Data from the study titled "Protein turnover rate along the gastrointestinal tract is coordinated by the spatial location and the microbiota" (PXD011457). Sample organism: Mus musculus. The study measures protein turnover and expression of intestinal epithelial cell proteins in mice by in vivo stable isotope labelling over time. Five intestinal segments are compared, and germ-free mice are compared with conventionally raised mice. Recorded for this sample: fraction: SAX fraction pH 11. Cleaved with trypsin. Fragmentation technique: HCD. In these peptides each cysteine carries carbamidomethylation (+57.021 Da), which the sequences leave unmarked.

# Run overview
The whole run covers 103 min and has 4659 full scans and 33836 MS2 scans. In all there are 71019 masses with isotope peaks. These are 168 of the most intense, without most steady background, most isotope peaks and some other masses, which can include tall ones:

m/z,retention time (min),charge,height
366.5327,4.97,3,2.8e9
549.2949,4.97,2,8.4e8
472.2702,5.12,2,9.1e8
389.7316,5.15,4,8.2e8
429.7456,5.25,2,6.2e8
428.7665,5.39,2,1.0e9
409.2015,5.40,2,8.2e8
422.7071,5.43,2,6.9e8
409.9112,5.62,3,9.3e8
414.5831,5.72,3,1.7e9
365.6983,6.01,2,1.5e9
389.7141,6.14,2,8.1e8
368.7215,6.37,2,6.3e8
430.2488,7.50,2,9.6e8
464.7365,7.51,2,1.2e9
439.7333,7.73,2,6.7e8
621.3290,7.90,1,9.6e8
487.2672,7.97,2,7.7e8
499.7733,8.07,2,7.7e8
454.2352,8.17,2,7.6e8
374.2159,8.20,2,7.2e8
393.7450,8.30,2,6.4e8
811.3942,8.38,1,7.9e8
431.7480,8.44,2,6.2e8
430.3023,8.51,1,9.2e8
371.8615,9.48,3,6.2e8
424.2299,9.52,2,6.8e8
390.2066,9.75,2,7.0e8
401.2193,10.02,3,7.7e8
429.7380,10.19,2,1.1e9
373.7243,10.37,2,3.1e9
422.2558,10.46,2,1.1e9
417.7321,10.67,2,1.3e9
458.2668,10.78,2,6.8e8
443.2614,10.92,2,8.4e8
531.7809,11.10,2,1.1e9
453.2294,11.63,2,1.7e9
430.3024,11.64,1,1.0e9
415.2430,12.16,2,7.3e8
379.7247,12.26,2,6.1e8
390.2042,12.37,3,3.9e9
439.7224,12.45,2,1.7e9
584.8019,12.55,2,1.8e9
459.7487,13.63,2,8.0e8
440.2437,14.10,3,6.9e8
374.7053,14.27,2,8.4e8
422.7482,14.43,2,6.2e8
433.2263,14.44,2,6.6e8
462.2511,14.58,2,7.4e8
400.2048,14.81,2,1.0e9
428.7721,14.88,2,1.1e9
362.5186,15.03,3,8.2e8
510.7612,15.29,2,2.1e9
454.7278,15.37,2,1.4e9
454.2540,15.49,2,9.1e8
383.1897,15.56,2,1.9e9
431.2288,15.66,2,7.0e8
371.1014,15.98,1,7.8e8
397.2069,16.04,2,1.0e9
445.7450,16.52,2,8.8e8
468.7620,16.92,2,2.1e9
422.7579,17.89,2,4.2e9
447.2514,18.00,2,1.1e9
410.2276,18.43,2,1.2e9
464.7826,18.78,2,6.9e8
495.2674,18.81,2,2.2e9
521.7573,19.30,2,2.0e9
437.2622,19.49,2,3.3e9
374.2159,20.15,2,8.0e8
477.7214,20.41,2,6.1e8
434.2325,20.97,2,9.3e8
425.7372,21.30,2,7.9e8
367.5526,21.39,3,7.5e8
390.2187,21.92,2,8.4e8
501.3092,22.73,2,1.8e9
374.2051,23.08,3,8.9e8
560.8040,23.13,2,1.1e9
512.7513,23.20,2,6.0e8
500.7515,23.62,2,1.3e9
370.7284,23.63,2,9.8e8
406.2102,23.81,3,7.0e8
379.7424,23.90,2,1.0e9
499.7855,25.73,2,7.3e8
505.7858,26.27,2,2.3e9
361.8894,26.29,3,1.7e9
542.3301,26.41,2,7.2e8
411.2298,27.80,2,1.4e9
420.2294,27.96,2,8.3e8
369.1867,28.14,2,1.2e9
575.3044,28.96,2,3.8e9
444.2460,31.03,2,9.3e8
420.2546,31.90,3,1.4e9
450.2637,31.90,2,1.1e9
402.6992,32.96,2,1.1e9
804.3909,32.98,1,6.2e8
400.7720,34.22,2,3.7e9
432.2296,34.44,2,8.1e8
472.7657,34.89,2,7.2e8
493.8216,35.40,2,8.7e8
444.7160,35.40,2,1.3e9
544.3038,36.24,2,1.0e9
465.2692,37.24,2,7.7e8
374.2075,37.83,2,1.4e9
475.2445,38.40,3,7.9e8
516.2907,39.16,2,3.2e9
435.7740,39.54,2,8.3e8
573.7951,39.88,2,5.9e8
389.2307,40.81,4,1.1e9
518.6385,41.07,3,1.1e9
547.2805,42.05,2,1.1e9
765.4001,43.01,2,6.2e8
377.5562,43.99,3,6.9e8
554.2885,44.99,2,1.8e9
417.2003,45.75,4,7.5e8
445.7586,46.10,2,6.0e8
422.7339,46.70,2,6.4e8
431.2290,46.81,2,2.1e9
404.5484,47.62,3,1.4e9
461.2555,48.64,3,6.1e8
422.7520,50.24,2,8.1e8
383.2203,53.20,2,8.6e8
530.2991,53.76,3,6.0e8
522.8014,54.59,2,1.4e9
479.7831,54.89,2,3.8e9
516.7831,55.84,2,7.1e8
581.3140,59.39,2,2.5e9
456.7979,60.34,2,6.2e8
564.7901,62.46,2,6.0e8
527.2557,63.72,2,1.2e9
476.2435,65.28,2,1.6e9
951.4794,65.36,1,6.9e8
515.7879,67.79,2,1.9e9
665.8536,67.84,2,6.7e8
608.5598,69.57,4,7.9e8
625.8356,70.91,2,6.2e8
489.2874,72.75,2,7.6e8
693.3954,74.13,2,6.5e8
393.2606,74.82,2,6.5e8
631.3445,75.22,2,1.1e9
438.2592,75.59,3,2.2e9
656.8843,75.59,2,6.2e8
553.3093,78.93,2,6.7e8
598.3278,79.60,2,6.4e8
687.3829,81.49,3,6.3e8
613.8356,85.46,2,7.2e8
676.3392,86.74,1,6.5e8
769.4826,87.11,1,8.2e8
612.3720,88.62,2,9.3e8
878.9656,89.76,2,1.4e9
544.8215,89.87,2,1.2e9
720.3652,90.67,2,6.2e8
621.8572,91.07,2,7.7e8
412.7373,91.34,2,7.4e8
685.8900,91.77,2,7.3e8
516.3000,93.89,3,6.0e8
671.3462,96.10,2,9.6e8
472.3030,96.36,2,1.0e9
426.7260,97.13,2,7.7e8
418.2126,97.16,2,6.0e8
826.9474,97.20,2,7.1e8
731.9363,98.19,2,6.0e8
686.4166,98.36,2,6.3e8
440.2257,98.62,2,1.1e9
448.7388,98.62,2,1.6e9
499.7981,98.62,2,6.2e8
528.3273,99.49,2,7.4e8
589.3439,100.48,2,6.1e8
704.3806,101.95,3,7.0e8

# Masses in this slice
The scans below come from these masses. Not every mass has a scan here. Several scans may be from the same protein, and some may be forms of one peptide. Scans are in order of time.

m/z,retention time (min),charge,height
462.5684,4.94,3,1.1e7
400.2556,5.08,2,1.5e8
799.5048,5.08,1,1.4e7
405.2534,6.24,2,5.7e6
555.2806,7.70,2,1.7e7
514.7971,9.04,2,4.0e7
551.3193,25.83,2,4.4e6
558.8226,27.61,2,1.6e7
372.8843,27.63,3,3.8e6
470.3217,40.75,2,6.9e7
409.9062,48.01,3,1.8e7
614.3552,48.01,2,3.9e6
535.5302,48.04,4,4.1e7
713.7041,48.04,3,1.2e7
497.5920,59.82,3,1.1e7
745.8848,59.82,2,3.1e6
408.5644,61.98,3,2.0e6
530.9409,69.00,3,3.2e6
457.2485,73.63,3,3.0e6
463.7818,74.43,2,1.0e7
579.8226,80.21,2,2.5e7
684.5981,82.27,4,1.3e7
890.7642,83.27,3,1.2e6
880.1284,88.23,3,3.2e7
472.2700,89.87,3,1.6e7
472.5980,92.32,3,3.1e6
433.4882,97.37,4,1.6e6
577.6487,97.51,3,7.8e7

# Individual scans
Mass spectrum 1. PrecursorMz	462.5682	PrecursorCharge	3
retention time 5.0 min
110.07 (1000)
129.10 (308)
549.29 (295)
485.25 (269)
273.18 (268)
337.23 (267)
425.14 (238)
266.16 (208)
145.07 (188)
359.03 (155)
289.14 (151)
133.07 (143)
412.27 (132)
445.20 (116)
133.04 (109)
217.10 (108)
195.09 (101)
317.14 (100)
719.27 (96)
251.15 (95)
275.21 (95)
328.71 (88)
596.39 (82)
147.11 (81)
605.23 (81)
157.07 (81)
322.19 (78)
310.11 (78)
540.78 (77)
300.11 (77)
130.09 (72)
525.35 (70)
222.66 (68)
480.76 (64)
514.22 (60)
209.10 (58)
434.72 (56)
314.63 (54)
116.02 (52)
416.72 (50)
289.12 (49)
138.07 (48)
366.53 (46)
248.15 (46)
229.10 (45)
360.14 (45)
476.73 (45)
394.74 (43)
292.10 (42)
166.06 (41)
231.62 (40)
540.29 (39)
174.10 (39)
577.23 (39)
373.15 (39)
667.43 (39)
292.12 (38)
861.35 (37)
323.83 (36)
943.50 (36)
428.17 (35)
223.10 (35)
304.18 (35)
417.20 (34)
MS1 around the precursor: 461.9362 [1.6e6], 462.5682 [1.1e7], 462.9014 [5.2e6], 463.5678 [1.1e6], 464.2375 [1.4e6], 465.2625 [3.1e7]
Annotation: 110.07: Imm-H | 129.10: y_1-H2O | 412.27: y_3 | 445.20: b_3 | 133.04: a_1 | 317.14: b_2 | 719.27: b_5 | 275.21: y_2 | 596.39: y_5 | 147.11: y_1 | 605.23: b_4 | 322.19: int AIH | 300.11: b_2-NH3 | 130.09: y_1-NH3 | 525.35: y_4 | 360.14: b_5^2 | 577.23: a_4 | 667.43: y_6 | 861.35: b_7 | 428.17: b_3-NH3 | 223.10: b_3^2 | 417.20: a_3
What it could be: {"CRQCNAAIHKK": "very high"}

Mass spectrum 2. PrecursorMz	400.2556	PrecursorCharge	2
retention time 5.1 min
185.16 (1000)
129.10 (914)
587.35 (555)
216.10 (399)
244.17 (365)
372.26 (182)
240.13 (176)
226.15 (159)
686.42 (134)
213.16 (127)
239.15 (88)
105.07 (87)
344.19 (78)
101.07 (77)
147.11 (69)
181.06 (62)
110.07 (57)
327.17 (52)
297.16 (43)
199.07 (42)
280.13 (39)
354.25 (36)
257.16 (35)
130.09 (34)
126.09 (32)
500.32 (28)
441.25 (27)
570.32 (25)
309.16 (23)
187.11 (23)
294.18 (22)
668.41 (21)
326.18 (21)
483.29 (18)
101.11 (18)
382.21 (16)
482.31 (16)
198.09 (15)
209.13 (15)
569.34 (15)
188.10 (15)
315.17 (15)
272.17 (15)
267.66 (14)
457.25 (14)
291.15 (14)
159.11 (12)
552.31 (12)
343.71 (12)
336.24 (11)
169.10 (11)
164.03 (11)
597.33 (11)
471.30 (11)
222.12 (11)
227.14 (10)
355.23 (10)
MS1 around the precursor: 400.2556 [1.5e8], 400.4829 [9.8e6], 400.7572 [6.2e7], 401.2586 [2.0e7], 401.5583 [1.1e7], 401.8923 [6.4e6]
Annotation: 185.16: a_2 | 129.10: y_1-H2O | 587.35: y_5 | 216.10: int SQ | 244.17: y_2 | 372.26: y_3 | 226.15: y_2-H2O | 686.42: y_6 | 213.16: b_2 | 344.19: int SQK | 101.07: Imm-Q | 147.11: y_1 | 297.16: int VSQ-H2O | 354.25: y_3-H2O | 257.16: int QK | 130.09: y_1-NH3 | 500.32: y_4 | 441.25: int SQKP | 570.32: y_5-NH3 | 187.11: int VS | 294.18: y_5^2 | 668.41: y_6-H2O | 326.18: int SQK-H2O | 483.29: y_4-NH3 | 101.11: Imm-K | 482.31: y_4-H2O | 198.09: int SQ-H2O | 569.34: y_5-H2O | 188.10: int SQ-CO | 315.17: int VSQ | 159.11: int VS-CO | 343.71: y_6^2 | 169.10: int VS-H2O | 227.14: y_2-NH3 | 355.23: y_3-NH3
What it could be: {"LVSQKPK": "very high"}

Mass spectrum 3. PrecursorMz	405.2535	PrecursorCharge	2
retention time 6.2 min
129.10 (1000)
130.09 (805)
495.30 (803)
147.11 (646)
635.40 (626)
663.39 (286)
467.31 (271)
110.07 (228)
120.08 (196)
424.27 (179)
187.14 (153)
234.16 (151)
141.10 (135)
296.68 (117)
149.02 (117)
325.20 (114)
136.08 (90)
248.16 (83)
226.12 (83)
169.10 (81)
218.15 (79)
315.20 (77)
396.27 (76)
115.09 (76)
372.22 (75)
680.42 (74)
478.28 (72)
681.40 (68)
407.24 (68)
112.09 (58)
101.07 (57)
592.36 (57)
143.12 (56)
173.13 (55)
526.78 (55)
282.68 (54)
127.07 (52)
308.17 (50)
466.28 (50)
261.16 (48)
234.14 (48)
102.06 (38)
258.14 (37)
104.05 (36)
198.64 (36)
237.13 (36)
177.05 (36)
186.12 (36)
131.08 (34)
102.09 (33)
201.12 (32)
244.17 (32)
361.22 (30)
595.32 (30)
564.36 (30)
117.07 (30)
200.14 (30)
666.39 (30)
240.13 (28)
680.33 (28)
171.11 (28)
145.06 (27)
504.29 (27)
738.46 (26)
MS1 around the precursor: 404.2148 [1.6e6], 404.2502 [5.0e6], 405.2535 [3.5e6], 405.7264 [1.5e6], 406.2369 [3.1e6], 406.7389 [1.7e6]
Annotation: 129.10: y_1-H2O | 130.09: y_1-NH3 | 495.30: b_5 | 147.11: y_1 | 635.40: a_7 | 663.39: b_7 | 467.31: a_5 | 424.27: b_4 | 141.10: a_2 | 296.68: b_6^2 | 325.20: b_3 | 248.16: b_5^2 | 169.10: b_2 | 218.15: y_2 | 315.20: y_3 | 396.27: a_4 | 478.28: b_5-NH3 | 407.24: b_4-NH3 | 112.09: Imm-R-NH3 | 592.36: b_6 | 143.12: int VA-CO | 308.17: b_3-NH3 | 201.12: y_2-NH3 | 361.22: y_7-NH3^2 | 564.36: a_6 | 200.14: y_2-H2O | 240.13: int APA | 171.11: int VA | 738.46: y_7
What it could be: {"APRVAPAK": "very high"}

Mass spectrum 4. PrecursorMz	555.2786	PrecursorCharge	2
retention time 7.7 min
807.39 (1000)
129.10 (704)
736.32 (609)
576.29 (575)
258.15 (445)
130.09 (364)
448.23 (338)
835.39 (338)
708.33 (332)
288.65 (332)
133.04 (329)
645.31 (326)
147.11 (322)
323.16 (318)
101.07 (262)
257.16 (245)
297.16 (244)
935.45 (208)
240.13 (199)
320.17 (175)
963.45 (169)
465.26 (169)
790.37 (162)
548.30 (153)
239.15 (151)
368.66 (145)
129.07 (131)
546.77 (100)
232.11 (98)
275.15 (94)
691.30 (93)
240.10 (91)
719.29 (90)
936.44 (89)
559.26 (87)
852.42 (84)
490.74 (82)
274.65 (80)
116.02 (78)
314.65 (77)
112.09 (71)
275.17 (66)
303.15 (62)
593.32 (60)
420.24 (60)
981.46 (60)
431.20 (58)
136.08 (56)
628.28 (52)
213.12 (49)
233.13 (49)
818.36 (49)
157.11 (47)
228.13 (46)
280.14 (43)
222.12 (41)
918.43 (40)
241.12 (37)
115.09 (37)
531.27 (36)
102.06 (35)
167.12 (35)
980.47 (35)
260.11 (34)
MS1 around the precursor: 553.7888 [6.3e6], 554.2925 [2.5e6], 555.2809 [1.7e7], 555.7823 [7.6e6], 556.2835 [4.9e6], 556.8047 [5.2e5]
Annotation: 807.39: a_6 | 129.10: y_1-H2O | 736.32: b_5 | 576.29: b_4 | 258.15: y_2-NH3 | 130.09: y_1-NH3 | 448.23: b_3 | 835.39: b_6 | 708.33: a_5 | 288.65: b_4^2 | 133.04: Imm-C(cam) | 147.11: y_1 | 323.16: y_5-NH3^2 | 101.07: Imm-Q | 257.16: y_2-H2O | 935.45: a_7 | 320.17: b_2 | 963.45: b_7 | 548.30: a_4 | 368.66: b_5^2 | 546.77: precursor-NH3^2 | 232.11: int CV-CO | 719.29: b_5-NH3 | 559.26: b_4-NH3 | 112.09: Imm-R-NH3 | 275.17: y_2 | 303.15: b_2-NH3 | 420.24: a_3 | 431.20: b_3-NH3 | 136.08: Imm-Y | 818.36: b_6-NH3 | 228.13: int VQ | 280.14: b_4-NH3^2 | 260.11: int CV
What it could be: {"RYQQCVQK": "very high"}

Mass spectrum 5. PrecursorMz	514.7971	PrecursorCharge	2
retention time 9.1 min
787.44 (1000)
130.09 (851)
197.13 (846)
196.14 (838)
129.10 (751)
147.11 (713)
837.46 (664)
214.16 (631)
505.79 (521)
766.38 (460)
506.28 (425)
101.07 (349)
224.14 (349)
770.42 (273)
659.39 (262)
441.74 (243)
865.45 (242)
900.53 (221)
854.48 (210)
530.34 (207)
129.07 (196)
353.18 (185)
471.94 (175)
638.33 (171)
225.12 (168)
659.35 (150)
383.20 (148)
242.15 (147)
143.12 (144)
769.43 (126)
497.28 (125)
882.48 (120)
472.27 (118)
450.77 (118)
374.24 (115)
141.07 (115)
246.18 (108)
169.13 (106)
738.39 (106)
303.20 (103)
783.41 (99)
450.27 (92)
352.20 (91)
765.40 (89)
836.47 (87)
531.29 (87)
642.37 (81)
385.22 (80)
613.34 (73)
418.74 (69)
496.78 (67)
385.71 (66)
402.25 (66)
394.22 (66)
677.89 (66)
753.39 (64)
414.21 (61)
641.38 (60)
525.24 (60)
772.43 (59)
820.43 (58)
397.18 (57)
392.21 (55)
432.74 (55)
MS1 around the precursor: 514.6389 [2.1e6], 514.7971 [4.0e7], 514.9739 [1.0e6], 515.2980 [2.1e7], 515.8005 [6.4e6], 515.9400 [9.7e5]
Annotation: 787.44: y_7 | 130.09: y_1-NH3 | 129.10: y_1-H2O | 147.11: y_1 | 214.16: a_2 | 505.79: precursor-H2O^2 | 766.38: b_7-NH3 | 506.28: precursor-NH3^2 | 101.07: a_1 | 224.14: b_2-H2O | 770.42: y_7-NH3 | 659.39: y_6 | 441.74: b_8^2 | 865.45: b_8-NH3 | 900.53: y_8 | 854.48: a_8 | 530.34: y_5 | 129.07: int AG | 353.18: b_3-NH3 | 638.33: b_5-NH3 | 225.12: b_2-NH3 | 383.20: b_7-H2O^2 | 242.15: b_2 | 769.43: y_7-H2O | 882.48: b_8 | 374.24: y_4 | 246.18: y_2 | 303.20: y_3 | 783.41: b_7 | 352.20: b_3-H2O | 765.40: b_7-H2O | 385.22: y_7-H2O^2 | 385.71: y_7-NH3^2 | 394.22: y_7^2 | 414.21: int QER | 392.21: b_7^2 | 432.74: b_8-H2O^2
What it could be: {"QLQERAGVK": "very high"}

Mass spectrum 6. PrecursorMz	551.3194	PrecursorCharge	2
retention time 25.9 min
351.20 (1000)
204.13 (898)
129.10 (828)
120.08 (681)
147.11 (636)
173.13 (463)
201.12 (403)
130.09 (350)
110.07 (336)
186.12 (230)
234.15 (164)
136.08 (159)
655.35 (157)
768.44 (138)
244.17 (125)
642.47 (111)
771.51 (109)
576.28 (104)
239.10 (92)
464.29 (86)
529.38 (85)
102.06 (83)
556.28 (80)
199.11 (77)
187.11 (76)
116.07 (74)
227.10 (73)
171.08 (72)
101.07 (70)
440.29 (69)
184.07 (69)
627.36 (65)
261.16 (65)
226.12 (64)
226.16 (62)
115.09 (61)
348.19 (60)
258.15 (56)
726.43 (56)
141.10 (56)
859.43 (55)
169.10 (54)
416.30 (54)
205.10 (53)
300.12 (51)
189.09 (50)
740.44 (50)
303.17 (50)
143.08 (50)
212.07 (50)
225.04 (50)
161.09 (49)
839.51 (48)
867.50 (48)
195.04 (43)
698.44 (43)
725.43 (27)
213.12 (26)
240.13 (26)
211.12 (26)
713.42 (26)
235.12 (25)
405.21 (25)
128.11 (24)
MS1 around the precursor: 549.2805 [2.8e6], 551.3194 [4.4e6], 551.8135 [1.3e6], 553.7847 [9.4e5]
Annotation: no ion series assigned
What it could be: not identified

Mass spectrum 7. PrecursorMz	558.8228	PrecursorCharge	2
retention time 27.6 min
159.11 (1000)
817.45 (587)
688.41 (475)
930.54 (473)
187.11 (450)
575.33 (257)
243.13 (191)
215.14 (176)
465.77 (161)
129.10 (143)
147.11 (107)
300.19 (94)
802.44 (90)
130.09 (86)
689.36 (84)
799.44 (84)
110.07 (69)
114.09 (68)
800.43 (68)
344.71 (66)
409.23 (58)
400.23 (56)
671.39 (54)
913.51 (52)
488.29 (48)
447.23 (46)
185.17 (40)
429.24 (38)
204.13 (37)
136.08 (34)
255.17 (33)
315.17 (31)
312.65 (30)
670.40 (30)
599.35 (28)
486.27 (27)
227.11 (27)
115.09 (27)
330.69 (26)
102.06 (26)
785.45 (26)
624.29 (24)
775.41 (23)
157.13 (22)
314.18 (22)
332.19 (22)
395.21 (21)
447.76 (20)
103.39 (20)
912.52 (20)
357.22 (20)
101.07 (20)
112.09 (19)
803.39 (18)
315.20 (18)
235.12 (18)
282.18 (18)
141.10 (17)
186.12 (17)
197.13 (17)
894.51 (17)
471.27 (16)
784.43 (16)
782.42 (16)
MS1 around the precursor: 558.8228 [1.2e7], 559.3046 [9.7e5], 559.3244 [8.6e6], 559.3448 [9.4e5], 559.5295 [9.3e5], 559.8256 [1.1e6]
Annotation: 159.11: a_2 | 817.45: y_7 | 688.41: y_6 | 930.54: y_8 | 187.11: b_2 | 575.33: y_5 | 243.13: int IE | 215.14: int IE-CO | 465.77: y_8^2 | 129.10: y_1-H2O | 147.11: y_1 | 300.19: b_3 | 130.09: y_1-NH3 | 799.44: y_7-H2O | 800.43: y_7-NH3 | 344.71: y_6^2 | 409.23: y_7^2 | 400.23: y_7-H2O^2 | 671.39: y_6-NH3 | 913.51: b_8 | 488.29: y_4 | 429.24: b_4 | 204.13: y_2 | 315.17: y_3-NH3 | 670.40: y_6-H2O | 486.27: int ELSR | 102.06: Imm-E | 785.45: b_7 | 314.18: y_3-H2O | 332.19: y_3 | 912.52: y_8-H2O | 357.22: int LSR | 101.07: Imm-Q | 112.09: Imm-R-NH3 | 282.18: b_3-H2O | 186.12: y_2-H2O | 471.27: y_4-NH3
What it could be: {"SVIELSRQGK": "very high"}

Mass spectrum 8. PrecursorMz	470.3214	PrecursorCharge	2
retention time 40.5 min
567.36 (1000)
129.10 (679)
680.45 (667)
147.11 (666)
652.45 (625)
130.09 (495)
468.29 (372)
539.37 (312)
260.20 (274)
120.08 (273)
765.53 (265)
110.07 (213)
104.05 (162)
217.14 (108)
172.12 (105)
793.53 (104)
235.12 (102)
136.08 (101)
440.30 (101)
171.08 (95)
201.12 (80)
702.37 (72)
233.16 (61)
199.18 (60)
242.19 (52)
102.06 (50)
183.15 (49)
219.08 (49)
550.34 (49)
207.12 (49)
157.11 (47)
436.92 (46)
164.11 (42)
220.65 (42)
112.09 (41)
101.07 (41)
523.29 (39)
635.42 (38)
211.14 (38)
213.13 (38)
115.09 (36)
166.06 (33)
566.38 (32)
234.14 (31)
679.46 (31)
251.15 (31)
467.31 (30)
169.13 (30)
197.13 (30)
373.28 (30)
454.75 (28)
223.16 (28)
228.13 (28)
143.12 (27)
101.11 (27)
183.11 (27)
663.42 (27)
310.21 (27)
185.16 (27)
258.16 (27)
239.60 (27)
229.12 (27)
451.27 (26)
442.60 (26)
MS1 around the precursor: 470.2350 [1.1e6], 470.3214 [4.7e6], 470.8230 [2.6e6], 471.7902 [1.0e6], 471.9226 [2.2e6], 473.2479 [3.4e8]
Annotation: 567.36: b_5 | 129.10: y_1-H2O | 680.45: b_6 | 147.11: y_1 | 652.45: a_6 | 130.09: y_1-NH3 | 468.29: b_4 | 539.37: a_5 | 260.20: y_2 | 765.53: a_7 | 793.53: b_7 | 440.30: a_4 | 242.19: y_2-H2O | 183.15: int PI-CO | 550.34: b_5-NH3 | 112.09: Imm-R-NH3 | 211.14: int PI | 373.28: y_3 | 101.11: Imm-K | 663.42: b_6-NH3 | 310.21: int PIV | 258.16: b_2 | 451.27: b_4-NH3
What it could be: {"RTPIVIIK": "very high"}

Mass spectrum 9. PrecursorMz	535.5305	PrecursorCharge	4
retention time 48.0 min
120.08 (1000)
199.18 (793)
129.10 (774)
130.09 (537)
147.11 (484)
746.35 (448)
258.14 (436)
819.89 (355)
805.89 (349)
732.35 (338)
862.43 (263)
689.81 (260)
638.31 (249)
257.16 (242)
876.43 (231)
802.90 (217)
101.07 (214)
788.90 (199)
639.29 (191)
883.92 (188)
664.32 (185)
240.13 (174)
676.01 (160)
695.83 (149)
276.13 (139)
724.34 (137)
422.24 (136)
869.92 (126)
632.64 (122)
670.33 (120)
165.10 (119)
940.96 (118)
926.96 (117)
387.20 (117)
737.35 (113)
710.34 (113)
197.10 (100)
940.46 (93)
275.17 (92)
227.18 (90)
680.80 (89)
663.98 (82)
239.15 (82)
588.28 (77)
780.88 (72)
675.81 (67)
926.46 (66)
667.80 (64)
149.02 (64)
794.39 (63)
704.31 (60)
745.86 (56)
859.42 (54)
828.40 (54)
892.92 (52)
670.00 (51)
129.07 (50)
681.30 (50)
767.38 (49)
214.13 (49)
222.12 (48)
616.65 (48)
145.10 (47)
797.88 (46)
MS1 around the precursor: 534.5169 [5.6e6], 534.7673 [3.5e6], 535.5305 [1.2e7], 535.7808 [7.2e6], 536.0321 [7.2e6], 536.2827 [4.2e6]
Annotation: 120.08: Imm-F | 199.18: a_2 | 129.10: y_1-H2O | 130.09: y_1-NH3 | 147.11: y_1 | 258.14: y_2-NH3 | 638.31: y_17^3 | 257.16: y_2-H2O | 802.90: b_15^2 | 101.07: Imm-Q | 676.01: y_18^3 | 422.24: y_3 | 275.17: y_2 | 227.18: b_2 | 794.39: b_15-NH3^2
What it could be: {"IIGRCTGTATNSRDTIFQK": "high"}

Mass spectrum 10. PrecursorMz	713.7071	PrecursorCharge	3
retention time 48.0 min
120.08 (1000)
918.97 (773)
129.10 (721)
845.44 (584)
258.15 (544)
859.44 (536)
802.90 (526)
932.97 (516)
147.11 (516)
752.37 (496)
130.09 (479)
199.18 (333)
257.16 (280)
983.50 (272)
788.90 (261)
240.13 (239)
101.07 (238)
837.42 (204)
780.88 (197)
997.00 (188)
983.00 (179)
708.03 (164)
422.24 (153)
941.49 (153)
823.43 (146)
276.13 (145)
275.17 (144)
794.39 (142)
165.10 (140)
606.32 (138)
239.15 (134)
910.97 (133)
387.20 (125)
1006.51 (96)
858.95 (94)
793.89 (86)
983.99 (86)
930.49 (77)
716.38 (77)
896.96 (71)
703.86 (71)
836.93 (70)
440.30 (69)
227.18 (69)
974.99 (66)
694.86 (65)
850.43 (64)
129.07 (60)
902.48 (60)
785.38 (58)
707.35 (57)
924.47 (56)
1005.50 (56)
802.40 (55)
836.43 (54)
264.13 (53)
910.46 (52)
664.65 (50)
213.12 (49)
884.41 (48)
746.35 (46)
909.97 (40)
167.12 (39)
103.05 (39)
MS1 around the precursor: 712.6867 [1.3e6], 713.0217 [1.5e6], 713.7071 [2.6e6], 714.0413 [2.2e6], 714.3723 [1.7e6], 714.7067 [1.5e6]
Same neutral mass as scan 9, at another charge and at about the same time. Shared peaks include that scan's b_2, b_15^2, y_1, y_2 and y_3.
Annotation: 120.08: Imm-F | 129.10: y_1-H2O | 258.15: y_2-NH3 | 859.44: b_8 | 802.90: b_15^2 | 932.97: b_17^2 | 147.11: y_1 | 752.37: b_14^2 | 130.09: y_1-NH3 | 199.18: a_2 | 257.16: y_2-H2O | 101.07: Imm-Q | 997.00: b_18^2 | 708.03: precursor-NH3^3 | 422.24: y_3 | 276.13: int FQ | 275.17: y_2 | 794.39: b_15-NH3^2 | 793.89: b_15-H2O^2 | 930.49: b_9 | 440.30: b_4 | 227.18: b_2 | 694.86: b_13^2 | 850.43: b_16-H2O^2 | 924.47: b_17-NH3^2
What it could be: {"IIGRCTGTATNSRDTIFQK": "very high"}

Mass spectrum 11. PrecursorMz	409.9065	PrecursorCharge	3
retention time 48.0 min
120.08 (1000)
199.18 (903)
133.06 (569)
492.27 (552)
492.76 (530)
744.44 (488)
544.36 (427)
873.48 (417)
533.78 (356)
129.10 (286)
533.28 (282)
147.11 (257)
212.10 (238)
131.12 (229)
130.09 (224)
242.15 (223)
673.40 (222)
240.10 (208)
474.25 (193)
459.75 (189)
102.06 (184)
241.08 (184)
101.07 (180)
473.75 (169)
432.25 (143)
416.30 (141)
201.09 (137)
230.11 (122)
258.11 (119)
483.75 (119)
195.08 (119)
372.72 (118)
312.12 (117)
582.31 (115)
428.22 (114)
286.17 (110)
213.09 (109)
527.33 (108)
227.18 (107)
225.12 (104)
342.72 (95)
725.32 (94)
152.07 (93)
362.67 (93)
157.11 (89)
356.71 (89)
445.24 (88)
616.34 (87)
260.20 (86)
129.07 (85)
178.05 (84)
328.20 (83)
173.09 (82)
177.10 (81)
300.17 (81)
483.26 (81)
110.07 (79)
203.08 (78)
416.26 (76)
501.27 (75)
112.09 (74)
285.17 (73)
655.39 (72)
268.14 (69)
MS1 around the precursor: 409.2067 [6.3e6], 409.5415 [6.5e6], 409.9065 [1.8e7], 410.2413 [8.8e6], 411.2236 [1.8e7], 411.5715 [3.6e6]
Annotation: 199.18: a_2 | 492.27: y_8-H2O^2 | 492.76: y_8-NH3^2 | 744.44: y_6 | 544.36: y_4 | 873.48: y_7 | 129.10: y_1-H2O | 147.11: y_1 | 130.09: y_1-NH3 | 673.40: y_5 | 102.06: Imm-E | 101.07: Imm-Q | 416.30: y_3 | 372.72: y_6^2 | 527.33: y_4-NH3 | 227.18: b_2 | 260.20: y_2 | 328.20: y_5-H2O^2 | 501.27: y_8^2 | 112.09: Imm-R-NH3 | 655.39: y_5-H2O
What it could be: {"LLQEAEQRLK": "very high"}

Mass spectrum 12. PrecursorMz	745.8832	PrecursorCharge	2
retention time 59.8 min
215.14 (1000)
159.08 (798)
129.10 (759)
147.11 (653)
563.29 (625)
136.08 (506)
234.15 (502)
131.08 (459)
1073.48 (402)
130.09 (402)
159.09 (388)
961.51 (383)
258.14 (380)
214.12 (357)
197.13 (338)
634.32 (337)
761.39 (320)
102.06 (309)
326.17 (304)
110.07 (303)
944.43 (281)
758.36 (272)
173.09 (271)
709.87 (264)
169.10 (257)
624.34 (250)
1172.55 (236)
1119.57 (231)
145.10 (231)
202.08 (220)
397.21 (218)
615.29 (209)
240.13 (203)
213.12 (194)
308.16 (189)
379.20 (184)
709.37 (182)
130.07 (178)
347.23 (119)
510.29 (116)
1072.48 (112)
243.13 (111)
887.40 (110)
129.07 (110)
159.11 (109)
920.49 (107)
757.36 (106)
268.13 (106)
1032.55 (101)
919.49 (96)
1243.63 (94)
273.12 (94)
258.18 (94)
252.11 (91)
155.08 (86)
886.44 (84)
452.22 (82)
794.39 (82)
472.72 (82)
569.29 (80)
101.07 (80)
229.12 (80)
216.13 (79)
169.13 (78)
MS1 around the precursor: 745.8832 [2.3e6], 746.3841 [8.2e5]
Annotation: 159.08: b_2 | 129.10: y_1-H2O | 147.11: y_1 | 136.08: Imm-Y | 234.15: y_2 | 131.08: a_2 | 130.09: y_1-NH3 | 961.51: y_8 | 258.14: b_3 | 761.39: y_6 | 110.07: Imm-H | 624.34: y_5 | 1119.57: y_10 | 240.13: b_3-H2O | 347.23: y_3 | 510.29: y_4 | 1032.55: y_9 | 273.12: int NSA | 452.22: int SIHN | 216.13: y_2-H2O
What it could be: {"SAVNSASIHNYLSK": "very high"}

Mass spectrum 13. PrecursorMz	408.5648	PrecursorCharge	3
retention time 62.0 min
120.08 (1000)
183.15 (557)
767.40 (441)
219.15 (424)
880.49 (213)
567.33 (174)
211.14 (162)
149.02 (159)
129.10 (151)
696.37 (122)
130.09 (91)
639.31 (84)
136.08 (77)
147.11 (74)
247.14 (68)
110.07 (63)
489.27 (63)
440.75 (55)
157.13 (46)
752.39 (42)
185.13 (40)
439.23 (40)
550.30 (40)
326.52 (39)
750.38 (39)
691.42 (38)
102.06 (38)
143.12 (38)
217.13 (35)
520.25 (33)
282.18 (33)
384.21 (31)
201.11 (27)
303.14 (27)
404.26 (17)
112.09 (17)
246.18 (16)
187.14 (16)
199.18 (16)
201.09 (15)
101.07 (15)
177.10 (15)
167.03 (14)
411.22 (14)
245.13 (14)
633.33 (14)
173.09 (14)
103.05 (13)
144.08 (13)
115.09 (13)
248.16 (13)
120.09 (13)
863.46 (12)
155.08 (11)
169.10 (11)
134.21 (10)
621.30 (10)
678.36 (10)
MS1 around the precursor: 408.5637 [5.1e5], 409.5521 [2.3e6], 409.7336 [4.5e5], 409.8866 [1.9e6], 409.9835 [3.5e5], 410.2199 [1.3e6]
Annotation: 120.08: Imm-F | 183.15: int PL-CO | 767.40: y_6 | 219.15: a_2 | 880.49: y_7 | 567.33: y_4 | 211.14: int PL | 129.10: y_1-H2O | 696.37: y_5 | 130.09: y_1-NH3 | 136.08: Imm-Y | 147.11: y_1 | 247.14: b_2 | 489.27: y_8^2 | 440.75: y_7^2 | 157.13: int LA-CO | 185.13: int LA | 550.30: y_4-NH3 | 326.52: y_8^3 | 750.38: y_6-NH3 | 102.06: Imm-E | 217.13: int FP-CO | 520.25: int AEYR | 282.18: int PLA | 384.21: y_6^2 | 404.26: y_3 | 112.09: Imm-R-NH3 | 201.09: int AE | 411.22: int PLAE | 245.13: int FP | 173.09: int AE-CO | 248.16: y_2 | 863.46: y_7-NH3 | 678.36: y_5-H2O
What it could be: {"VFPLAEYRTK": "very high"}

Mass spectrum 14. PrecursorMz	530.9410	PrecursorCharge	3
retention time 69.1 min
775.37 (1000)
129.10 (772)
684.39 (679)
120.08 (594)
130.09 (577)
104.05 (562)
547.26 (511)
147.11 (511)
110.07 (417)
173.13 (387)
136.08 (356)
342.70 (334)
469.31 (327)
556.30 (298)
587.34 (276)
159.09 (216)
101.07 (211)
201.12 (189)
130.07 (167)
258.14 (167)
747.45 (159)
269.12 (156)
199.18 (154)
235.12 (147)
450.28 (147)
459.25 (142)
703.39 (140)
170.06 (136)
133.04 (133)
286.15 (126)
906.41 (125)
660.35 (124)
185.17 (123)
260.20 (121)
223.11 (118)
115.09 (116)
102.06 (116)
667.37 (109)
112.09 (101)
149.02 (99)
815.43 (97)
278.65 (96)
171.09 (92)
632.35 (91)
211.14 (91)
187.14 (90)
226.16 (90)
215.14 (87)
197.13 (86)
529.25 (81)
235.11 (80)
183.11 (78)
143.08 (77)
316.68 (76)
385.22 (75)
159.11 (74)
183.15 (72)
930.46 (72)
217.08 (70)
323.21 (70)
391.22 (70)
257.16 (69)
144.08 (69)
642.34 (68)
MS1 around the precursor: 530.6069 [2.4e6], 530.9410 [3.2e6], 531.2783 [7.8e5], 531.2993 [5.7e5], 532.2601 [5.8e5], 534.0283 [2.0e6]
Annotation: 775.37: b_6 | 129.10: y_1-H2O | 684.39: y_5 | 120.08: Imm-F | 130.09: y_1-NH3 | 104.05: Imm-M | 547.26: b_4 | 147.11: y_1 | 110.07: Imm-H | 342.70: y_5^2 | 587.34: y_4 | 269.12: b_2-NH3 | 235.12: int PH | 450.28: y_3 | 286.15: b_2 | 906.41: b_7 | 660.35: b_5 | 102.06: a_1 | 667.37: y_5-NH3 | 112.09: Imm-R-NH3 | 815.43: y_6 | 632.35: a_5 | 529.25: b_4-H2O | 930.46: y_7 | 391.22: int PHR | 642.34: b_5-H2O
What it could be: {"ERFNIDMPHRFK selected as M+1": "very high"}

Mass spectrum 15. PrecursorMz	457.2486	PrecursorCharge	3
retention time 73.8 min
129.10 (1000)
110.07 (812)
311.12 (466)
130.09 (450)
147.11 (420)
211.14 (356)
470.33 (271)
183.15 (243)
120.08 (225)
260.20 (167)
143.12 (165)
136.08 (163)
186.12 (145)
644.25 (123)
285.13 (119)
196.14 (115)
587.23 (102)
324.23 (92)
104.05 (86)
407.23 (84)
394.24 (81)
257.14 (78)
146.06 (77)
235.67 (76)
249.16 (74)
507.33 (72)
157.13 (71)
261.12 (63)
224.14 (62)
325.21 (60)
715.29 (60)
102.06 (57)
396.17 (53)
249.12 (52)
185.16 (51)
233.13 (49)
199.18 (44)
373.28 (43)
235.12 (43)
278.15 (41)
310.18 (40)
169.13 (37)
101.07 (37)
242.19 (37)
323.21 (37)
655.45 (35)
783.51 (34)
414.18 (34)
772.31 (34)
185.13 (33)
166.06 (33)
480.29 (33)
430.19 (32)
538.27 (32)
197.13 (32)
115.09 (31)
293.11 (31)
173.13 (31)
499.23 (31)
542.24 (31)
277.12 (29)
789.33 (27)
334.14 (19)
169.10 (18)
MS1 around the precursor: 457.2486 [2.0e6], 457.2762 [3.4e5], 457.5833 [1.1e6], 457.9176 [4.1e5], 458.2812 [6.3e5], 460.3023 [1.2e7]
Annotation: 129.10: y_1-H2O | 110.07: Imm-H | 311.12: b_2 | 130.09: y_1-NH3 | 147.11: y_1 | 211.14: int PL | 470.33: y_4 | 183.15: int PL-CO | 120.08: Imm-F | 260.20: y_2 | 186.12: int GK | 644.25: b_5 | 285.13: int HF | 587.23: b_4 | 324.23: int PLI | 104.05: Imm-M | 257.14: int HF-CO | 146.06: a_1 | 235.67: y_4^2 | 715.29: b_6 | 102.06: Imm-E | 396.17: int HFE-H2O | 249.12: int FE-CO | 373.28: y_3 | 242.19: y_2-H2O | 655.45: y_6 | 783.51: y_8 | 414.18: int HFE | 772.31: b_7 | 430.19: a_3 | 293.11: b_2-H2O | 499.23: b_9^2 | 277.12: int FE | 334.14: int FEG
What it could be: {"(+42.01)-MHFEGAGKPLIK": "very high"}

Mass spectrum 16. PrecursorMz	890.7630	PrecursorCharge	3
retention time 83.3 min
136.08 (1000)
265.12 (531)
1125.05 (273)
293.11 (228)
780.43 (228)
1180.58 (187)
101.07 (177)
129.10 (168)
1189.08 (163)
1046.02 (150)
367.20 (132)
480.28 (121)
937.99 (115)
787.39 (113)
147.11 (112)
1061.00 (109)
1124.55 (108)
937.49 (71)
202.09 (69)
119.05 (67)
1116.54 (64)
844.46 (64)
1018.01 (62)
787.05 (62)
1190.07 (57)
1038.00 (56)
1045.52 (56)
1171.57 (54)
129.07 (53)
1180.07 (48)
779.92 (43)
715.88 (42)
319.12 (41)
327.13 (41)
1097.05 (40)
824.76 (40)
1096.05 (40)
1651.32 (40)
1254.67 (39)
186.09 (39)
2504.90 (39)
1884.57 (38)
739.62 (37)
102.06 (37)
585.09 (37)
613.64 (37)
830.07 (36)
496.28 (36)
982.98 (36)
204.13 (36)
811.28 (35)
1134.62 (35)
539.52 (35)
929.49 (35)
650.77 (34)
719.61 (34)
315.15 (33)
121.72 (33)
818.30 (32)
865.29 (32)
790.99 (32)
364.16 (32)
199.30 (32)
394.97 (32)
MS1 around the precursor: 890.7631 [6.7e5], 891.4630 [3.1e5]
Annotation: 136.08: Imm-Y | 265.12: a_2 | 1125.05: y_20^2 | 293.11: b_2 | 780.43: y_14^2 | 1180.58: y_21-NH3^2 | 101.07: Imm-Q | 129.10: y_1-H2O | 1189.08: y_21^2 | 1046.02: y_18^2 | 937.99: y_16^2+i | 147.11: y_1 | 937.49: y_16^2 | 1116.54: y_20-NH3^2 | 844.46: y_15^2 | 1180.07: y_21-H2O^2 | 186.09: int QG | 102.06: Imm-E | 204.13: y_2 | 1134.62: y_10 | 315.15: int WQ | 364.16: y_3
What it could be: {"YEQGTGCWQGPN(+0.98)RSTTVRLLCGK selected as M+1": "low", "YEQGTGCWQ(+0.98)GPNRSTTVRLLCGK selected as M+1": "very low", "YEQGTGCWQGPNRSTTVRLLCGK selected as M+2": "very low"}

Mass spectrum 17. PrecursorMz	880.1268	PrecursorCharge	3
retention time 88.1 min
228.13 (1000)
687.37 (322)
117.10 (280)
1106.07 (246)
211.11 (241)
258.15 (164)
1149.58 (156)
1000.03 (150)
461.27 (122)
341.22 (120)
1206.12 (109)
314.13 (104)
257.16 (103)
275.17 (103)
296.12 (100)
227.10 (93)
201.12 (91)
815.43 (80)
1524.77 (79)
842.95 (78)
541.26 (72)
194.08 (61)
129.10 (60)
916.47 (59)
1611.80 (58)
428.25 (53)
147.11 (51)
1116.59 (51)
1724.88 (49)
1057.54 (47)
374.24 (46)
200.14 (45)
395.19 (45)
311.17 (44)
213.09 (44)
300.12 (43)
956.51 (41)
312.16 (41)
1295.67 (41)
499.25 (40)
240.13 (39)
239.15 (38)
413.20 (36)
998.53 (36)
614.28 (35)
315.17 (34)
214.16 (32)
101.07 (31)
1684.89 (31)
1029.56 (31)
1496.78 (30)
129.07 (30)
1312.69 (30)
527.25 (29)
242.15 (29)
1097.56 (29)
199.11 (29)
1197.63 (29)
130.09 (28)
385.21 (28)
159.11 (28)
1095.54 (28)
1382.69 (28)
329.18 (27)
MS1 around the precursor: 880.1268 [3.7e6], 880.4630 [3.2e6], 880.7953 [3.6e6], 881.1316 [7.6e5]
Annotation: 228.13: b_2 | 687.37: y_6 | 1106.07: y_22^2 | 211.11: b_2-NH3 | 258.15: y_2-NH3 | 1149.58: y_23^2 | 1000.03: y_20^2 | 461.27: y_4 | 341.22: b_3 | 1206.12: y_24^2 | 314.13: int PES | 257.16: y_2-H2O | 275.17: y_2 | 296.12: int PES-H2O | 227.10: int PE | 201.12: int IS | 815.43: y_8 | 842.95: y_16^2 | 541.26: int PESVQ | 129.10: y_1-H2O | 916.47: y_9 | 428.25: b_4 | 147.11: y_1 | 1116.59: y_11 | 1057.54: y_21^2 | 374.24: y_3 | 200.14: a_2 | 311.17: int QIS-H2O | 213.09: int PD | 300.12: int SPD | 956.51: y_19^2 | 413.20: int ISPD | 315.17: int SVQ | 214.16: int QI-CO | 101.07: Imm-Q | 1684.89: y_16 | 1029.56: y_10 | 129.07: int GA | 527.25: int PDSGGL | 242.15: int QI | 1097.56: y_22-NH3^2 | 199.11: int PE-CO | 130.09: y_1-NH3 | 329.18: int QIS
What it could be: {"VQISPDSGGLPERSVSLTGAPESVQK": "very high"}

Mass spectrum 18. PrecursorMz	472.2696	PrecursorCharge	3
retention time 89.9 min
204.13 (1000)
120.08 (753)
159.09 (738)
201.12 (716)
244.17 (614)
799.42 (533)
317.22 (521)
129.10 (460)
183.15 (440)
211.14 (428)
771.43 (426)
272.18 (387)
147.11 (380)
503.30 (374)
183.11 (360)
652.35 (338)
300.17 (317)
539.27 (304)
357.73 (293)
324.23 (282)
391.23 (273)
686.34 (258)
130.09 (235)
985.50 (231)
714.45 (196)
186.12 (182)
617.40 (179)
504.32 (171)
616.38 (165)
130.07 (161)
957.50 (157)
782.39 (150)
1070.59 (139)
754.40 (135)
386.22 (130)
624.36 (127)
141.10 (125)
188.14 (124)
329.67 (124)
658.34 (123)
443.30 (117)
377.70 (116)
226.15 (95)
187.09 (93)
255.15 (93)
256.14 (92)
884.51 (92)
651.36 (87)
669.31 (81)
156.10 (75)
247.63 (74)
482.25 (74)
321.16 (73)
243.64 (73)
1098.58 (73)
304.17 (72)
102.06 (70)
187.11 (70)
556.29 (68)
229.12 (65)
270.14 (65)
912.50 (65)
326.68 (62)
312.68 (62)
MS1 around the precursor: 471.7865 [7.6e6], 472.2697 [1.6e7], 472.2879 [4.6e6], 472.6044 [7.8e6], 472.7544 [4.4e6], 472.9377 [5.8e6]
Annotation: 204.13: y_2 | 120.08: Imm-F | 159.09: Imm-W | 799.42: b_7 | 317.22: y_3 | 129.10: y_1-H2O | 183.15: a_2 | 211.14: b_2 | 771.43: a_7 | 272.18: int IW-CO | 147.11: y_1 | 503.30: y_4 | 652.35: b_6 | 300.17: int IW | 539.27: int PRNNG | 686.34: int PRNNGF | 130.09: y_1-NH3 | 186.12: y_2-H2O | 616.38: y_5 | 782.39: b_7-NH3 | 1070.59: a_9 | 624.36: a_6 | 884.51: a_8 | 651.36: y_11^2 | 482.25: int PRNN | 243.64: y_4-NH3^2 | 1098.58: b_9 | 187.11: y_2-NH3 | 912.50: b_8 | 326.68: b_6^2
What it could be: {"LPRNNGFIWIGK": "very high"}

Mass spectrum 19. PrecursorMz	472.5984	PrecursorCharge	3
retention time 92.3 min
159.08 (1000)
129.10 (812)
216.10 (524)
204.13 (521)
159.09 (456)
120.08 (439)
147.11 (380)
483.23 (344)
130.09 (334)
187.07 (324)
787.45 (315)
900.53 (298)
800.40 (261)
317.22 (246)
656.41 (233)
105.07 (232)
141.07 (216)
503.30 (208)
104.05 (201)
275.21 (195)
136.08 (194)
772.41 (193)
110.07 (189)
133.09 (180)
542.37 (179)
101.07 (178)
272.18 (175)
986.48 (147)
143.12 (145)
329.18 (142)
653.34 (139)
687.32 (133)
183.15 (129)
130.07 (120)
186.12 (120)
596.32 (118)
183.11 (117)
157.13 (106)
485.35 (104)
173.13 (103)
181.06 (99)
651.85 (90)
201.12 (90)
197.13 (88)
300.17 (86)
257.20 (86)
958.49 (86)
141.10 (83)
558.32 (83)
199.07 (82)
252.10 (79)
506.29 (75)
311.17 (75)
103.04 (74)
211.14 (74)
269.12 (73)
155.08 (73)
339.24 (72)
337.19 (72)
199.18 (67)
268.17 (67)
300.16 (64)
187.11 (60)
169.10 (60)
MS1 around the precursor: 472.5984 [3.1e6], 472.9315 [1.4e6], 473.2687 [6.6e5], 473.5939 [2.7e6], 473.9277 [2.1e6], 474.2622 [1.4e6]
Compared with scan 18, the neutral mass is about 0.99 Da heavier. The peaks in common include that scan's b_2, y_1, y_2, y_3 and y_4. Shifted by that mass, divided by the ion's charge: that scan's b_6 to 653.34, b_7 to 800.40, y_11^2 to 651.85.
Annotation: 129.10: y_1-H2O | 204.13: y_2 | 159.09: Imm-W | 120.08: Imm-F | 147.11: y_1 | 483.23: int PRNN(+0.98) | 130.09: y_1-NH3 | 800.40: b_7 | 317.22: y_3 | 503.30: y_4 | 772.41: a_7 | 653.34: b_6 | 687.32: int PRNN(+0.98)GF | 183.15: a_2 | 186.12: y_2-H2O | 596.32: b_5 | 651.85: y_11^2 | 211.14: b_2 | 187.11: y_2-NH3
What it could be: {"LPRNN(+0.98)GFIWIGK": "high", "LPRN(+0.98)NGFIWIGK": "very low"}

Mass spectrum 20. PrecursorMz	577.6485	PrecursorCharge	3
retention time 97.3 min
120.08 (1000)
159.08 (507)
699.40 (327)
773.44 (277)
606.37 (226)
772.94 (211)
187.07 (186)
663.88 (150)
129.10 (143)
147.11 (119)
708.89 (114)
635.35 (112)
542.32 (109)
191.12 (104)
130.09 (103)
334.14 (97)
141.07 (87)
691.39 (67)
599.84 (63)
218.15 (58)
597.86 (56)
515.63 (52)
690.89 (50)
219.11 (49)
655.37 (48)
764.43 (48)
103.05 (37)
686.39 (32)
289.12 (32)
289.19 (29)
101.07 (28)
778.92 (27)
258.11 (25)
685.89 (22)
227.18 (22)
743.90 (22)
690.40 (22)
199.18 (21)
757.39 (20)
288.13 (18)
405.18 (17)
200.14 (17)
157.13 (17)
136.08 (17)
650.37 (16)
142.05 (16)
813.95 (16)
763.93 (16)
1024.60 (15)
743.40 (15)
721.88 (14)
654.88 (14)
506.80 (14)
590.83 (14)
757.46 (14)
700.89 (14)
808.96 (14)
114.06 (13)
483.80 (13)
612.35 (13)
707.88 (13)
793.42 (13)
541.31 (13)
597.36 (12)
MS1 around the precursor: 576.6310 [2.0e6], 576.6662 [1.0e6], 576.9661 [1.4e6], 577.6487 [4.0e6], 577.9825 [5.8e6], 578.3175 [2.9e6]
Annotation: 120.08: Imm-F | 159.08: a_2 | 699.40: y_13^2 | 773.44: y_14^2+i | 606.37: y_11^2 | 772.94: y_14^2 | 187.07: b_2 | 663.88: y_12^2 | 129.10: y_1-H2O | 147.11: y_1 | 191.12: int AF-CO | 130.09: y_1-NH3 | 334.14: b_3 | 691.39: y_13-NH3^2+i | 218.15: y_2 | 597.86: y_11-NH3^2 | 515.63: y_14^3 | 690.89: y_13-NH3^2 | 219.11: int AF | 655.37: y_12-NH3^2 | 764.43: y_14-NH3^2 | 289.19: y_3 | 101.07: Imm-Q | 258.11: int ADA | 690.40: y_13-H2O^2 | 757.39: b_14^2 | 405.18: b_4 | 200.14: y_2-H2O | 763.93: y_14-H2O^2 | 1024.60: y_9-NH3 | 721.88: b_13^2 | 654.88: y_12-H2O^2 | 757.46: y_7
What it could be: {"DAFADAVQRARQIAAK": "very high"}

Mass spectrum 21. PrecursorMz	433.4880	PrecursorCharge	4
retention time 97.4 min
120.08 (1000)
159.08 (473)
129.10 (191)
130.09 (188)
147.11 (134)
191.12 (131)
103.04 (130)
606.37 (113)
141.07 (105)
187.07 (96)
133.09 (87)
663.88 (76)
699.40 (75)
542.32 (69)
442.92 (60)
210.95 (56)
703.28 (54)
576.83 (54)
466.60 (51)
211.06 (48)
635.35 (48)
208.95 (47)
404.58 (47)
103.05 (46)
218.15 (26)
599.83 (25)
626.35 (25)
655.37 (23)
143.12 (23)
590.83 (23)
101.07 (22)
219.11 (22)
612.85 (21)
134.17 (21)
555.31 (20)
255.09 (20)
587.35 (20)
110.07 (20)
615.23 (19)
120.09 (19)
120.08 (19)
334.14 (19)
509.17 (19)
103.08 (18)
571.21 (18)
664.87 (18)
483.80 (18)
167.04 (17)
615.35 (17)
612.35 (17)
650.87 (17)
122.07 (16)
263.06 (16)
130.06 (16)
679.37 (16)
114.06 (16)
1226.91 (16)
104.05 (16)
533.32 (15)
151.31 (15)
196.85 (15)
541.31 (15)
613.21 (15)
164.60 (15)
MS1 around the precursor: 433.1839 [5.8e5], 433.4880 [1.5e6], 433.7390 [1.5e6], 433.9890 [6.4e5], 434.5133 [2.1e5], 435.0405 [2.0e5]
The same neutral mass as scan 20, in a different charge state and at about the same time. The peaks in common include scan 20's b_2, b_3, y_1, y_2, y_11^2, y_12^2 and y_13^2.
Annotation: 120.08: Imm-F | 159.08: a_2 | 129.10: y_1-H2O | 130.09: y_1-NH3 | 147.11: y_1 | 191.12: int AF-CO | 606.37: y_11^2 | 187.07: b_2 | 663.88: y_12^2 | 699.40: y_13^2 | 442.92: y_12^3 | 466.60: y_13^3 | 404.58: y_11^3 | 218.15: y_2 | 655.37: y_12-NH3^2 | 101.07: Imm-Q | 219.11: int AF | 334.14: b_3
What it could be: {"DAFADAVQRARQIAAK": "high"}

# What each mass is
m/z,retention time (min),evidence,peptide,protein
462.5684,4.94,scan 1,CRQCNAAIHKK,Prkcd (or a close relative)
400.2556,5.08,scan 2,LVSQKPK,Prkcsh
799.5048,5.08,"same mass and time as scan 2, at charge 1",LVSQKPK,Prkcsh
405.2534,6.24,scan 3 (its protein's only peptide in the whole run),APRVAPAK,Ccdc124 (rests on one peptide)
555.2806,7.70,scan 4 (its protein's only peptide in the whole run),RYQQCVQK,Triap1 (rests on one peptide)
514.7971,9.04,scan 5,QLQERAGVK,Khsrp (or a close relative)
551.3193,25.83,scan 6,not assigned,-
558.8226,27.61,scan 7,SVIELSRQGK,Cog4
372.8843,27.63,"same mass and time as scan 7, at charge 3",SVIELSRQGK,Cog4
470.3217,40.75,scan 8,RTPIVIIK,Scin
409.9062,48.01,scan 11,LLQEAEQRLK,Cog4
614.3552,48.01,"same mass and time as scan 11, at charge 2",LLQEAEQRLK,Cog4
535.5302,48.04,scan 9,IIGRCTGTATNSRDTIFQK,Prkcd
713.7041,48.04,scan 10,IIGRCTGTATNSRDTIFQK,Prkcd
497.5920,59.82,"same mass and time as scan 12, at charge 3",SAVNSASIHNYLSK,Nbas
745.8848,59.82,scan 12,SAVNSASIHNYLSK,Nbas
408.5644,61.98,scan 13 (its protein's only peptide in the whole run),VFPLAEYRTK,Zbtb33 (rests on one peptide)
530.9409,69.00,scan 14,ERFNIDMPHRFK selected as M+1,Prkcd
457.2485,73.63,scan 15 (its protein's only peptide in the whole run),(+42.01)-MHFEGAGKPLIK,Mkrn2os (rests on one peptide)
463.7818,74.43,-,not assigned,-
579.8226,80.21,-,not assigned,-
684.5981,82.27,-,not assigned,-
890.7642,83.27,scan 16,YEQGTGCWQGPN(+0.98)RSTTVRLLCGK selected as M+1 (uncertain),Prkcsh
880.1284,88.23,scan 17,VQISPDSGGLPERSVSLTGAPESVQK,Khsrp
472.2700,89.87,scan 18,LPRNNGFIWIGK,Scin
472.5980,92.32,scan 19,LPRNN(+0.98)GFIWIGK (site uncertain),Scin
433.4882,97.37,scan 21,DAFADAVQRARQIAAK,Khsrp
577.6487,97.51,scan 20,DAFADAVQRARQIAAK,Khsrp

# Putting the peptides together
- Scans 1, 9, 10 and 14: 3 peptides of Protein kinase C delta type (Prkcd, P28867). These scans cover residues 189-199 and 204-234 of its 674 residues. 1 of the peptides could also come from a close relative.
- Scans 2 and 16: 2 peptides of Glucosidase 2 subunit beta (Prkcsh, O08795). These scans cover residues 425-431 and 458-480 of its 521 residues.
- Scans 5, 17, 20 and 21: 3 peptides of Far upstream element-binding protein 2 (Khsrp, Q3U0V1). These scans cover residues 73-88, 179-204 and 259-267 of its 748 residues. 1 of the peptides could also come from a close relative.
- Scans 7 and 11: 2 peptides of Conserved oligomeric Golgi complex subunit 4 (Cog4, Q8R1U1). These scans cover residues 167-176 and 187-196 of its 785 residues.
- Scans 8, 18 and 19: 2 peptides of Scinderin (Scin, Q60604). These scans cover residues 545-556 and 688-695 of its 715 residues.